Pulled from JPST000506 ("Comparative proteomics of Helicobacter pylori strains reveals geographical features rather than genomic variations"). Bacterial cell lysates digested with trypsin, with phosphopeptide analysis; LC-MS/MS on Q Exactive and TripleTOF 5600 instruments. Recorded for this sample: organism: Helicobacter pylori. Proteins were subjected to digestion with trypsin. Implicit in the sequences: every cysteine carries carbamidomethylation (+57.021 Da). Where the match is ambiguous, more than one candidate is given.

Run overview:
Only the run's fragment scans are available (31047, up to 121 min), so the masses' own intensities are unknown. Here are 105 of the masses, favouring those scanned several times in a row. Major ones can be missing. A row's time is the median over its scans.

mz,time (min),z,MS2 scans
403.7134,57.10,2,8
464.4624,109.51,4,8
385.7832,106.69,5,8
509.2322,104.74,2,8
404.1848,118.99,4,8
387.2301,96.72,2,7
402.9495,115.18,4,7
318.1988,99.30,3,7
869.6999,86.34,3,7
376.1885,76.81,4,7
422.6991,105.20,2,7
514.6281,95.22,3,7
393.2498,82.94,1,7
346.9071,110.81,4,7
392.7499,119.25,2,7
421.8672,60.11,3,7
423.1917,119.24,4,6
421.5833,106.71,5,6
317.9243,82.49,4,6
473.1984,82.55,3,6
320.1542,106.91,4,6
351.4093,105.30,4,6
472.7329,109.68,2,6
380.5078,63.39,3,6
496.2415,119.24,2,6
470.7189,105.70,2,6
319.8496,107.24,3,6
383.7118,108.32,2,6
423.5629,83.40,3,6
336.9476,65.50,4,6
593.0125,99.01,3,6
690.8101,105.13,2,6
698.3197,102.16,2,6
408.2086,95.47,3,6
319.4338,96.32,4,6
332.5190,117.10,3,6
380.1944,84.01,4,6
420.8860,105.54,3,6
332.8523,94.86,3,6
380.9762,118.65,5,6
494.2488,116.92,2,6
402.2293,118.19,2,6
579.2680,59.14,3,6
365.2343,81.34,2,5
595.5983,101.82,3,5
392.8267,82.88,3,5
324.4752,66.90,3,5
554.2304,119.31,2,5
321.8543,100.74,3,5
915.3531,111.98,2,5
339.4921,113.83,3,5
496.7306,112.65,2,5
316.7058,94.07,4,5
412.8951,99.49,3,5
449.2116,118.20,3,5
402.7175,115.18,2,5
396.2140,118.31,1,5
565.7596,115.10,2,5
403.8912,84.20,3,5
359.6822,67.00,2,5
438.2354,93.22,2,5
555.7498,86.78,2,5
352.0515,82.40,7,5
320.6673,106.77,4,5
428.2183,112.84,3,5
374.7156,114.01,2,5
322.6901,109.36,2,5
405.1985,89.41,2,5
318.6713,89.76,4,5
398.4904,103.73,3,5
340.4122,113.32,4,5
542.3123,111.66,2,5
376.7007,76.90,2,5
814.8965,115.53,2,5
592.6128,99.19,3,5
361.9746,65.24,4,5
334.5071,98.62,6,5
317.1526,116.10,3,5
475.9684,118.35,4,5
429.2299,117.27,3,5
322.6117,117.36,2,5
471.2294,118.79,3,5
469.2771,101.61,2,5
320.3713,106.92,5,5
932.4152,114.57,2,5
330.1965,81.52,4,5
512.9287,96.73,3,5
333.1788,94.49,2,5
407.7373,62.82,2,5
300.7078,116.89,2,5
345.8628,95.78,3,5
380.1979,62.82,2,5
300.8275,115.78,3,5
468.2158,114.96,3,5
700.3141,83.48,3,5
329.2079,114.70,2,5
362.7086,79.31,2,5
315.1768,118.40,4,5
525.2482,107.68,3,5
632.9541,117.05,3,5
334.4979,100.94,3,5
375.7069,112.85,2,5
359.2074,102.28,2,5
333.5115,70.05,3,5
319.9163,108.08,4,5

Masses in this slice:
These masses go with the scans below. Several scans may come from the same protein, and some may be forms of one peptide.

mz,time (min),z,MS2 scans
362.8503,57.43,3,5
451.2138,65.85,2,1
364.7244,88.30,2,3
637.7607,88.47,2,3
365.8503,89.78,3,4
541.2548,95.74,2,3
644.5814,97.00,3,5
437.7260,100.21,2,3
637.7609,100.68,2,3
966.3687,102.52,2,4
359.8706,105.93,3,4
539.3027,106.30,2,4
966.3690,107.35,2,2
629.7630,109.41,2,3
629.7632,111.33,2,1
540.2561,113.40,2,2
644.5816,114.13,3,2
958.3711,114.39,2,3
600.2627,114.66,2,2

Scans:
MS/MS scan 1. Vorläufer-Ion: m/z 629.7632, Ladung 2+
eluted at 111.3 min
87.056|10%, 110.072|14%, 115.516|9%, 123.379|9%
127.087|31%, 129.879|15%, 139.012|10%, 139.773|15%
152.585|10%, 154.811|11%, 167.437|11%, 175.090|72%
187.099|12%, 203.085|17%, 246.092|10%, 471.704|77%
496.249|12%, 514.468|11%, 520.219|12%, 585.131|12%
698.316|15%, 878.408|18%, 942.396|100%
Peptide: AMNPM[+15.9949]SDGYTR (prob. 0.90)
Protein: Large ribosomal subunit assembly factor BipA (bipA, O25225)
Peak assignments: y4+ 496.25, y6+ 698.32, y8+ 942.40, y8++ 471.70, b2+ 203.09, y9-NH3++ 520.22, a2+ 175.09, int MN 246.09, immonium N 87.06

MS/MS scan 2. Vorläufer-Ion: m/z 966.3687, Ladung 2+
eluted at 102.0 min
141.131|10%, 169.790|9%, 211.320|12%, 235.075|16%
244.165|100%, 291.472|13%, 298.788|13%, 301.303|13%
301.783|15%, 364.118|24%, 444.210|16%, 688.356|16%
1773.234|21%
Peptide: M[+15.9949]SESQSM[+15.9949]QEEMQDDPK (prob. 0.30); alternatively M[+15.9949]SESQSMQEEM[+15.9949]QDDPK (prob. 0.30); alternatively anything else (prob. 0.40)
The site of the modification is ambiguous.
Protein: DUF417 domain-containing protein (ECC12_02050, A0A438PWU0), if the peptide is right
Peak assignments for the first candidate: y2+ 244.17, b2+ 235.08, b3+ 364.12

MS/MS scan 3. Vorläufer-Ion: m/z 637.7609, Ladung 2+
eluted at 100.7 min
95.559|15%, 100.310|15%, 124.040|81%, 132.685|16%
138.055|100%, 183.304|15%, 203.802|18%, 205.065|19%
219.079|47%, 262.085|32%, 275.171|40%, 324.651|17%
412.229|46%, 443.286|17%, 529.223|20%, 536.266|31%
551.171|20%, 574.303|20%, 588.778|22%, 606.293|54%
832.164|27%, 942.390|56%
Peptide: AM[+15.9949]NPM[+15.9949]SDGYTR (prob. 0.60); alternatively anything else (prob. 0.40)
Protein: Large ribosomal subunit assembly factor BipA (bipA, O25225), if the peptide is right
Peak assignments: y8+ 942.39, b2+ 219.08

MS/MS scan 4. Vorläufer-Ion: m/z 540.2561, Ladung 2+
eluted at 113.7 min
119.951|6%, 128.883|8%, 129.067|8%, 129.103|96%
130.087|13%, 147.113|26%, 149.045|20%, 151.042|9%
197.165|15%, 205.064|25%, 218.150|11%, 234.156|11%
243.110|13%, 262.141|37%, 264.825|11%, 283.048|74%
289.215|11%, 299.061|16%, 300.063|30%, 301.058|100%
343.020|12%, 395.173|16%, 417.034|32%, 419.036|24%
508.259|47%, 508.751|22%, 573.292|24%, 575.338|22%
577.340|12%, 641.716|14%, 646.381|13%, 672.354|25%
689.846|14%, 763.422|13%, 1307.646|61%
Peptide: M[+15.9949]GDNASLIDK (prob. 0.99)
Protein: Putative glucose/galactose transporter (gluP, O25788)
Peak assignments: y1+ 147.11, y2+ 262.14, y5+ 575.34, y6+ 646.38, b2+ 205.06, y1-H2O+ 129.10, y1-NH3+ 130.09, precursor-CH4SO++ 508.26

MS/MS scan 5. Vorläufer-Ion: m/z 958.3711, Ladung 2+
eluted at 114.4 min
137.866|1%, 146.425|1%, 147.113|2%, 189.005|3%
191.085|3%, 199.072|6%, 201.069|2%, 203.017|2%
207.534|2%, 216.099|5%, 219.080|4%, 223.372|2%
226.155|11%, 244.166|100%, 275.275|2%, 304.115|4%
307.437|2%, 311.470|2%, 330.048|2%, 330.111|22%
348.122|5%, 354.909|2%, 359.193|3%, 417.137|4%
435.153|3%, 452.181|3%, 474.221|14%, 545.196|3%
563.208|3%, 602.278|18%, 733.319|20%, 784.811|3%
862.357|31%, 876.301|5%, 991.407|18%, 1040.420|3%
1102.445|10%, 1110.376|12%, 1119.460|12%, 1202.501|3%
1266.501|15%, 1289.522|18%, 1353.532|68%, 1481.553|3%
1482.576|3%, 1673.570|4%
Peptide: MSESQSM[+15.9949]QEEMQDDPK (prob. 0.99)
Protein: DUF417 domain-containing protein (ECC12_02050, A0A438PWU0)
Peak assignments: y1+ 147.11, y2+ 244.17, y3+ 359.19, y4+ 474.22, y5+ 602.28, y6+ 733.32, y7+ 862.36, y8+ 991.41, y9+ 1119.46, y10+ 1266.50, y11+ 1353.53, y13++ 784.81, b2+ 219.08, b3+ 348.12, b4+ 435.15, b5+ 563.21, y2-H2O+ 226.16, y9-NH3+ 1102.45, y10-CH4SO+ 1202.50, b2-H2O+ 201.07, b3-H2O+ 330.11, b5-H2O+ 545.20, a2+ 191.09, int SQ 216.10, int SES 304.12

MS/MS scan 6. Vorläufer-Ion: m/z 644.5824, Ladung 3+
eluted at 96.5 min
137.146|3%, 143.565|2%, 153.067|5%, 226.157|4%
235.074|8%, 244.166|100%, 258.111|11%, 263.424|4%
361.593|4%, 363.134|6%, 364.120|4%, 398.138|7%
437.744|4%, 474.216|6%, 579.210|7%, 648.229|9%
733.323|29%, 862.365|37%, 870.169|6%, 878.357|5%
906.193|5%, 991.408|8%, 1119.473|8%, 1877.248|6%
Relative to scan 5, the neutral mass is about 16.00 Da heavier. The peaks in common include that scan's y2+, y4+, y6+, y7+, y8+ and y9+. Shifted by that mass: that scan's b2+ to 235.07, b3+ to 364.12, b5+ to 579.21.
Peptide: M[+15.9949]SESQSM[+15.9949]QEEMQDDPK (prob. 0.99)
Protein: DUF417 domain-containing protein (ECC12_02050, A0A438PWU0)
Peak assignments: y2+ 244.17, y4+ 474.22, y6+ 733.32, y7+ 862.37, y8+ 991.41, y9+ 1119.47, b2+ 235.07, b3+ 364.12, b5+ 579.21, y2-H2O+ 226.16, b6-H2O+ 648.23, int QE 258.11, int QSM[+15.9949] 363.13

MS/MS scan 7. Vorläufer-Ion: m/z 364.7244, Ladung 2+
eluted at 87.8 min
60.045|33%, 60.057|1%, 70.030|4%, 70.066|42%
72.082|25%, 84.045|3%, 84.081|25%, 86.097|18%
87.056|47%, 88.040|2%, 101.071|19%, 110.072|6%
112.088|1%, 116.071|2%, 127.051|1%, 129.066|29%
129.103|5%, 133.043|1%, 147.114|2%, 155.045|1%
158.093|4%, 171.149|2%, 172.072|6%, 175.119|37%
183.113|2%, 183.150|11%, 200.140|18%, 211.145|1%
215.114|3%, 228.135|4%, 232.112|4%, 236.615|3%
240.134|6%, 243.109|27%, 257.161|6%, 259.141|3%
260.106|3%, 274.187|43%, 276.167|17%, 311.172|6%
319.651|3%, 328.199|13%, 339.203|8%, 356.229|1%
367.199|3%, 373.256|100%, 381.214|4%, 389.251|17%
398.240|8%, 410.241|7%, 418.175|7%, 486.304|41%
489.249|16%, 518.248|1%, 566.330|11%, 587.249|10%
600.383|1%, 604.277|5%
Peptide: AGNIVVR (prob. 0.95)
Protein: a variant or close relative of Large ribosomal subunit protein bL27 (rpmA, P56050)
Peak assignments: y1+ 175.12, y2+ 274.19, y3+ 373.26, y5+ 600.38, b2+ 129.07, b3+ 243.11, y1-NH3+ 158.09, y2-NH3+ 257.16, y3-NH3+ 356.23, a2+ 101.07, a3+ 215.11, int GN 172.07, int NI-CO 200.14, int NI 228.14, immonium V 72.08, immonium L/I 86.10, immonium N 87.06, immonium R-NH3 112.09

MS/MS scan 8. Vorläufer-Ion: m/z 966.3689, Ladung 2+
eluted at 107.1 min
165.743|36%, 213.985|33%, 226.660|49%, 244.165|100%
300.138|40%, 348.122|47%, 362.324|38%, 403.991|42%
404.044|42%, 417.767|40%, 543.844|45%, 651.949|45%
Peptide: MSESQSM[+15.9949]QEEM[+15.9949]QDDPK (prob. 0.55); alternatively anything else (prob. 0.45)
Protein: DUF417 domain-containing protein (ECC12_02050, A0A438PWU0), if the peptide is right
Peak assignments: y2+ 244.17, b3+ 348.12

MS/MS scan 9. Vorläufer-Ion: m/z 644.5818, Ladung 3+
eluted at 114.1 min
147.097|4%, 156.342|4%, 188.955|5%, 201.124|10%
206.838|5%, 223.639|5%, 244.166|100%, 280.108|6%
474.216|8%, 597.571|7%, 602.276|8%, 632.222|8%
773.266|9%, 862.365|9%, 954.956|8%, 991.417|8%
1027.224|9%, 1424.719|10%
Same precursor as scan 6, but 18 min later. Shared peaks include scan 6's y2+, y4+, y7+ and y8+.
Peptide: M[+15.9949]SESQSM[+15.9949]QEEMQDDPK (prob. 0.85); alternatively anything else (prob. 0.15)
Protein: DUF417 domain-containing protein (ECC12_02050, A0A438PWU0)
Peak assignments: y2+ 244.17, y4+ 474.22, y5+ 602.28, y7+ 862.37, y8+ 991.42

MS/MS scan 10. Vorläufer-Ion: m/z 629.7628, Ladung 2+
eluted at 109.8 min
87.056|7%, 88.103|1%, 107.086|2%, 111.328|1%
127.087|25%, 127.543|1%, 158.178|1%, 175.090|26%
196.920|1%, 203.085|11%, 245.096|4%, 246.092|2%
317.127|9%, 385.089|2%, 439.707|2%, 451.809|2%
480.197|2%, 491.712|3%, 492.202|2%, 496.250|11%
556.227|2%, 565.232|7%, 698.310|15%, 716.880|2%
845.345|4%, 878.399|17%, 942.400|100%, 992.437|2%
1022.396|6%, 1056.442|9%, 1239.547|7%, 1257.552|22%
The same precursor as scan 1, but 2 min earlier. The peaks in common include scan 1's b2+, y4+, y6+ and y8+.
Peptide: AMNPM[+15.9949]SDGYTR (prob. 0.99)
Protein: Large ribosomal subunit assembly factor BipA (bipA, O25225)
Peak assignments: y4+ 496.25, y6+ 698.31, y7+ 845.35, y8+ 942.40, y9+ 1056.44, b2+ 203.09, b3+ 317.13, y8-CH4SO+ 878.40, y9-CH4SO+ 992.44, a2+ 175.09, int PM[+15.9949] 245.10, int MN 246.09, immonium N 87.06

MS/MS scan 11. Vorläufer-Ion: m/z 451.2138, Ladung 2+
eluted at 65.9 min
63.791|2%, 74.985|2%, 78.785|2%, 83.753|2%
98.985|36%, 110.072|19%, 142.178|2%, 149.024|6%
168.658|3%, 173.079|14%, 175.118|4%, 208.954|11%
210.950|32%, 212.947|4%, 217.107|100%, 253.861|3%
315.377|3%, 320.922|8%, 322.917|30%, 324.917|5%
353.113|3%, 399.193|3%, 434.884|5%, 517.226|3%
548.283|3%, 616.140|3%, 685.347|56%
Peptide: SEHEIMR (prob. 0.90)
Protein: NADP-specific glutamate dehydrogenase (gdhA, P55990)
Peak assignments: y1+ 175.12, y4+ 548.28, y5+ 685.35, immonium H 110.07

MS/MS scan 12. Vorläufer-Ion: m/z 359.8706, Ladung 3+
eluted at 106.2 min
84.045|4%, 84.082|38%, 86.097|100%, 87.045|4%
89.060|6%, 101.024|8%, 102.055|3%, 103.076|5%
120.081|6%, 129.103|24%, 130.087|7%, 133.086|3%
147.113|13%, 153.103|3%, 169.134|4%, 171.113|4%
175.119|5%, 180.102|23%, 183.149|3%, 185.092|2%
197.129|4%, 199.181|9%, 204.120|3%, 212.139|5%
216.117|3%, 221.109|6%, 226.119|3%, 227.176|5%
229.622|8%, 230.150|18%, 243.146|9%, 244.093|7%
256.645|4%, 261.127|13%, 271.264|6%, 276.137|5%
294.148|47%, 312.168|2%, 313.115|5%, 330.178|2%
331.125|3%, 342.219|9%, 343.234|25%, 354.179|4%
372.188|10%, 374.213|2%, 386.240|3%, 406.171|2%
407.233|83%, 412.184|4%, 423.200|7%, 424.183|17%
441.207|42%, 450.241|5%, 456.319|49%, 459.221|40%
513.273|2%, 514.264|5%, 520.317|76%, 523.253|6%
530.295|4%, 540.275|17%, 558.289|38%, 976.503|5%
Peptide: KNESVLLM[+15.9949]K (prob. 0.99)
Protein: Large ribosomal subunit assembly factor BipA (bipA, O25225)
Peak assignments: y1+ 147.11, y2+ 294.15, y3+ 407.23, y3++ 204.12, y4+ 520.32, b2+ 243.15, b3+ 372.19, b4+ 459.22, b5+ 558.29, y1-H2O+ 129.10, y1-NH3+ 130.09, y2-CH4SO+ 230.15, y2-H2O+ 276.14, y3-CH4SO+ 343.23, y4-CH4SO+ 456.32, b2-NH3+ 226.12, b3-H2O+ 354.18, b4-H2O+ 441.21, b4-H2O++ 221.11, b5-H2O+ 540.28, a5+ 530.30, int LL-CO 199.18, int LL 227.18, int NE 244.09, int LM[+15.9949] 261.13, int NES-H2O 313.12, int NES 331.13, int LLM[+15.9949] 374.21, immonium E-H2O 84.05, immonium K-NH3 84.08, immonium L/I 86.10, immonium E 102.06

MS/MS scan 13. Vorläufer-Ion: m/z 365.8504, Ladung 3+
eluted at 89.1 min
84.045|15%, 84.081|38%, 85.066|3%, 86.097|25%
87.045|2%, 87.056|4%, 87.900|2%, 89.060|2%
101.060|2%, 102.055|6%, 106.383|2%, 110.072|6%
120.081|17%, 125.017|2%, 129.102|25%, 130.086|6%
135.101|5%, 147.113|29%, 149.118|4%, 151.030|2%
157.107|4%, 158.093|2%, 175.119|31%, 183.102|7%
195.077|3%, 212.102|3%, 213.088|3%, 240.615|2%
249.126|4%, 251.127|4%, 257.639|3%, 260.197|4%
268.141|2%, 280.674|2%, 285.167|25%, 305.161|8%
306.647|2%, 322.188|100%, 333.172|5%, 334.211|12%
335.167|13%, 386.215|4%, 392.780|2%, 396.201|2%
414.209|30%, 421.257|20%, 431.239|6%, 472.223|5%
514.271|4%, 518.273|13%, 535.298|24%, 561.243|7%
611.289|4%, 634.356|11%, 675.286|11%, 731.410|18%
Peptide: RQEM[+15.9949]NVFR (prob. 0.99)
Protein: Tryptophan synthase beta chain (trpB, P56142)
Peak assignments: y1+ 175.12, y2+ 322.19, y3+ 421.26, y4+ 535.30, b2+ 285.17, b3+ 414.21, b4+ 561.24, b5+ 675.29, y1-H2O+ 157.11, y1-NH3+ 158.09, y2-NH3+ 305.16, y4-NH3+ 518.27, b2-NH3+ 268.14, b3-H2O+ 396.20, b5-CH4SO+ 611.29, a3+ 386.22, immonium E-H2O 84.05, immonium N 87.06, immonium E 102.06, immonium F 120.08

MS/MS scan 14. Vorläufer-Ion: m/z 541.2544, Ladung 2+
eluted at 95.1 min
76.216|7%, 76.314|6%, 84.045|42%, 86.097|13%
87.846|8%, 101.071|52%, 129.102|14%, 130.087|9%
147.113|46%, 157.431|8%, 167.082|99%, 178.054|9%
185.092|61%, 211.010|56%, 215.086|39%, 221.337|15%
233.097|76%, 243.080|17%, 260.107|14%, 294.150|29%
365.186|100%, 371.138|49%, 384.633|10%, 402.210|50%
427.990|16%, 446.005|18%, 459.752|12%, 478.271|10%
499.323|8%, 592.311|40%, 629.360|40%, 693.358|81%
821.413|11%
Peptide: EMQTNIAM[+15.9949]K (prob. 0.99)
Protein: Large ribosomal subunit assembly factor BipA (bipA, O25225)
Peak assignments: y1+ 147.11, y2+ 294.15, y3+ 365.19, y4+ 478.27, y5+ 592.31, y6+ 693.36, y7+ 821.41, y1-H2O+ 129.10, y1-NH3+ 130.09, y6-CH4SO+ 629.36, y7-H2O++ 402.21, b2-H2O+ 243.08, b3-H2O+ 371.14, a2+ 233.10, int MQ 260.11, immonium E-H2O 84.05, immonium L/I 86.10, immonium Q 101.07

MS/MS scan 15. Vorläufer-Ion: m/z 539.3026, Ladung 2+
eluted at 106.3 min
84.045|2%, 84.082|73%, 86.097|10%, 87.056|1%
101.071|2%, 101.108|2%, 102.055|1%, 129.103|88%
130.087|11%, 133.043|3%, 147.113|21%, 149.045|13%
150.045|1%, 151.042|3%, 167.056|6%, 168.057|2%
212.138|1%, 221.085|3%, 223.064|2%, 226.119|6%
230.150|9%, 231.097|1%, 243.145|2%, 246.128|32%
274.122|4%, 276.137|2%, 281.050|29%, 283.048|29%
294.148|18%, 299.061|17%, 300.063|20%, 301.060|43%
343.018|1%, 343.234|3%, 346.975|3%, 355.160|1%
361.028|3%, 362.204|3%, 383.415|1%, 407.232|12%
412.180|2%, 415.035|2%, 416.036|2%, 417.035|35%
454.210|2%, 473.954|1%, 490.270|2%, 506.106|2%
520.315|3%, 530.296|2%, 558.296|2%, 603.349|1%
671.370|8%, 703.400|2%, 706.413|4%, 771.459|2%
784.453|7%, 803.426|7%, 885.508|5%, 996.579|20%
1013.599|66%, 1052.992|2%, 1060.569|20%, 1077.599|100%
The same neutral mass as scan 12, at another charge and at about the same time. Shared peaks include scan 12's b2+, y1+, y2+, y3+ and y4+.
Peptide: KNESVLLM[+15.9949]K (prob. 0.90)
Protein: Large ribosomal subunit assembly factor BipA (bipA, O25225)
Peak assignments: y1+ 147.11, y2+ 294.15, y3+ 407.23, y4+ 520.32, y6+ 706.41, b2+ 243.15, b6+ 671.37, b7+ 784.45, y1-H2O+ 129.10, y1-NH3+ 130.09, y2-CH4SO+ 230.15, y2-H2O+ 276.14, y3-CH4SO+ 343.23, y7-CH4SO+ 771.46, y8-CH4SO+ 885.51, b2-NH3+ 226.12, b3-NH3+ 355.16, a1+ 101.11, precursor-H2O++ 530.30, precursor+ 1077.60, immonium E-H2O 84.05, immonium K-NH3 84.08, immonium L/I 86.10, immonium N 87.06, immonium E 102.06

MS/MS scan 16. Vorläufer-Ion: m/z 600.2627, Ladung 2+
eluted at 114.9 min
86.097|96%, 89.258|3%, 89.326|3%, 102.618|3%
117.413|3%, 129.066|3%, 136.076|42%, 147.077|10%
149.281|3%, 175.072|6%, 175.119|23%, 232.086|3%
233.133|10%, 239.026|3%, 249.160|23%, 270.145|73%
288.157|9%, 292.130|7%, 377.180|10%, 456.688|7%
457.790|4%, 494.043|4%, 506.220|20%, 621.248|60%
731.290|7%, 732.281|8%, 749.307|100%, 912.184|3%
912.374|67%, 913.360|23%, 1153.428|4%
Peptide: SSLYQDESDR (prob. 0.99)
Protein: Arginine--tRNA ligase (argS, A0A7K1NYI5)
Peak assignments: y1+ 175.12, y3+ 377.18, y4+ 506.22, y5+ 621.25, y6+ 749.31, y7+ 912.37, y7++ 456.69, b2+ 175.07, b3+ 288.16, y6-H2O+ 731.29, y6-NH3+ 732.28, b3-H2O+ 270.15, a2+ 147.08, int YQ 292.13, immonium L/I 86.10, immonium Y 136.08

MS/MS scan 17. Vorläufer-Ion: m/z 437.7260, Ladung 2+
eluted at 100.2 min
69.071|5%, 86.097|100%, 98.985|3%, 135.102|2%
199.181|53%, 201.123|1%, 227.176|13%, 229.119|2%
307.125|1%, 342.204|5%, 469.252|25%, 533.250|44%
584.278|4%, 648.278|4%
Peptide: ILDPNM[+15.9949]R (prob. 0.85); alternatively anything else (prob. 0.15)
Protein: Large ribosomal subunit assembly factor BipA (bipA, O25225)
Peak assignments: y4+ 533.25, y5+ 648.28, b2+ 227.18, b3+ 342.20, y4-CH4SO+ 469.25, y5-CH4SO+ 584.28, a2+ 199.18, int LD-CO 201.12, int LD 229.12, immonium L/I 86.10

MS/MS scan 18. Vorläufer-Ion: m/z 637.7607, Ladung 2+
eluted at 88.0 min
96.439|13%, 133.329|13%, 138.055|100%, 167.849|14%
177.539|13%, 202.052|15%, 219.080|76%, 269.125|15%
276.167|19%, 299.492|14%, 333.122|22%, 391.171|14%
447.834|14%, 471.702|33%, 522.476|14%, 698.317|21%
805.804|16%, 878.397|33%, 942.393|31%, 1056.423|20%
Relative to scan 1, the neutral mass is about 16.00 Da heavier. Recurring here: scan 1's y6+, y8+ and y8++. Shifted by that mass: scan 1's b2+ to 219.08.
Peptide: AM[+15.9949]NPM[+15.9949]SDGYTR (prob. 0.90)
Protein: Large ribosomal subunit assembly factor BipA (bipA, O25225)
Peak assignments: y2+ 276.17, y6+ 698.32, y8+ 942.39, y8++ 471.70, y9+ 1056.42, b2+ 219.08, b3+ 333.12, y8-CH4SO+ 878.40, b3-CH4SO+ 269.13

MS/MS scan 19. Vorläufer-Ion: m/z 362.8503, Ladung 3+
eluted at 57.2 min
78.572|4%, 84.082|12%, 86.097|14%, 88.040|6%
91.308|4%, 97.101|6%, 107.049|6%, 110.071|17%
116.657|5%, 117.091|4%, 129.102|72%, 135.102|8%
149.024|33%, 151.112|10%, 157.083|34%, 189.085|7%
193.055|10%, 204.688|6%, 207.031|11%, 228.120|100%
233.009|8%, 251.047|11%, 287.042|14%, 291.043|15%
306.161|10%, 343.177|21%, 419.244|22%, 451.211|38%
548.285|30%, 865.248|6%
Peptide: GKSEHEIMR (prob. 0.99)
Protein: NADP-specific glutamate dehydrogenase (gdhA, P55990)
Peak assignments: y2+ 306.16, y3+ 419.24, y4+ 548.29, y5++ 343.18, y7++ 451.21, immonium K-NH3 84.08, immonium L/I 86.10, immonium H 110.07

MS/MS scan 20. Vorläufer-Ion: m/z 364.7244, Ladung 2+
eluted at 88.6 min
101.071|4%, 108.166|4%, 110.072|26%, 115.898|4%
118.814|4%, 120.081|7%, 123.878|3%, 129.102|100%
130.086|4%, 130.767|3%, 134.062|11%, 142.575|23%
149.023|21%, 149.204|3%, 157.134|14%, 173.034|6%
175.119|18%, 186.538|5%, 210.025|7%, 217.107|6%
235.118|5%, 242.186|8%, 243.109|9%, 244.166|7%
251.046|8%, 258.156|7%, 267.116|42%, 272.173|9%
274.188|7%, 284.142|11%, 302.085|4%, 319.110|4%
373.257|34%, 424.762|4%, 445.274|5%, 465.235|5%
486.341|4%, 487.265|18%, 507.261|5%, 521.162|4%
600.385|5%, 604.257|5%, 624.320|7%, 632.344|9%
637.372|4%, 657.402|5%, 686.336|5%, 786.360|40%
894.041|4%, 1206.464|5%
The same precursor as scan 7. The peaks in common include scan 7's b3+, y1+, y2+, y3+ and y5+.
Peptide: AGNIVVR (prob. 0.99)
Protein: a variant or close relative of Large ribosomal subunit protein bL27 (rpmA, P56050)
Peak assignments: y1+ 175.12, y2+ 274.19, y3+ 373.26, y4+ 486.34, y5+ 600.39, y6+ 657.40, b3+ 243.11, a2+ 101.07

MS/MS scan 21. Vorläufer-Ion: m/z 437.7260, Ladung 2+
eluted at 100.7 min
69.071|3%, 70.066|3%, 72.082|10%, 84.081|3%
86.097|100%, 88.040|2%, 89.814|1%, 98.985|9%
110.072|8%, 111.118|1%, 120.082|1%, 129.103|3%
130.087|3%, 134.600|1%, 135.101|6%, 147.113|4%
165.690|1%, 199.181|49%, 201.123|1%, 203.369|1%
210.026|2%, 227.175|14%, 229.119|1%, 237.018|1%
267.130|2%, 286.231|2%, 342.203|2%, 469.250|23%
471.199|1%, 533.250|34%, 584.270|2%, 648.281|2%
Same precursor as scan 17. Recurring here: that scan's b2+, b3+, y4+ and y5+.
Peptide: ILDPNM[+15.9949]R (prob. 0.60); alternatively anything else (prob. 0.40)
Protein: Large ribosomal subunit assembly factor BipA (bipA, O25225), if the peptide is right
Peak assignments: y4+ 533.25, y4++ 267.13, y5+ 648.28, b2+ 227.18, b3+ 342.20, y4-CH4SO+ 469.25, a2+ 199.18, int LD-CO 201.12, int LD 229.12, immonium P 70.07, immonium L/I 86.10, immonium D 88.04

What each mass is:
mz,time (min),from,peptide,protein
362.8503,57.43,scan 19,GKSEHEIMR,gdhA
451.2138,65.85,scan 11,SEHEIMR,gdhA
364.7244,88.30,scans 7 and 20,AGNIVVR,a variant or close relative of rpmA
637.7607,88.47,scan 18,AM[+15.9949]NPM[+15.9949]SDGYTR,bipA
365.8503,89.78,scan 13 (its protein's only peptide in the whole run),RQEM[+15.9949]NVFR,trpB (rests on one peptide)
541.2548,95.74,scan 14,EMQTNIAM[+15.9949]K,bipA
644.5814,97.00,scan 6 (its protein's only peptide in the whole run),M[+15.9949]SESQSM[+15.9949]QEEMQDDPK,DUF417 domain-containing protein (A0A438PWU0) (rests on one peptide)
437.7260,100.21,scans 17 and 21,ILDPNM[+15.9949]R,bipA
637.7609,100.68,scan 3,AM[+15.9949]NPM[+15.9949]SDGYTR (uncertain),"bipA, if the peptide is right"
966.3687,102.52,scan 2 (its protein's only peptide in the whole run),M[+15.9949]SESQSM[+15.9949]QEEMQDDPK (only a guess),"DUF417 domain-containing protein (A0A438PWU0), if the peptide is right (rests on one peptide)"
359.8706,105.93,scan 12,KNESVLLM[+15.9949]K,bipA
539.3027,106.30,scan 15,KNESVLLM[+15.9949]K,bipA
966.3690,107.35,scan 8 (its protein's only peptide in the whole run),MSESQSM[+15.9949]QEEM[+15.9949]QDDPK (uncertain),"DUF417 domain-containing protein (A0A438PWU0), if the peptide is right (rests on one peptide)"
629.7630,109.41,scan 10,AMNPM[+15.9949]SDGYTR,bipA
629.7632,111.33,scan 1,AMNPM[+15.9949]SDGYTR,bipA
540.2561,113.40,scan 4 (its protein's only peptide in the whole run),M[+15.9949]GDNASLIDK,gluP (rests on one peptide)
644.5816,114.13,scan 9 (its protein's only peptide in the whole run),M[+15.9949]SESQSM[+15.9949]QEEMQDDPK,DUF417 domain-containing protein (A0A438PWU0) (rests on one peptide)
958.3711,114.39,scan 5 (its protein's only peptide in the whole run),MSESQSM[+15.9949]QEEMQDDPK,DUF417 domain-containing protein (A0A438PWU0) (rests on one peptide)
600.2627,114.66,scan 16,SSLYQDESDR,argS

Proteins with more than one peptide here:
- Scans 1, 10, 12, 14, 15, 17 and 18: 4 peptides of Large ribosomal subunit assembly factor BipA (bipA, O25225). These scans cover residues 232-240, 337-345, 426-436 and 588-594 of its 599 residues. Scans 3 and 21 may belong here too.
- Scans 11 and 19: 2 peptides of NADP-specific glutamate dehydrogenase (gdhA, P55990). These scans cover residues 133-141 of its 448 residues.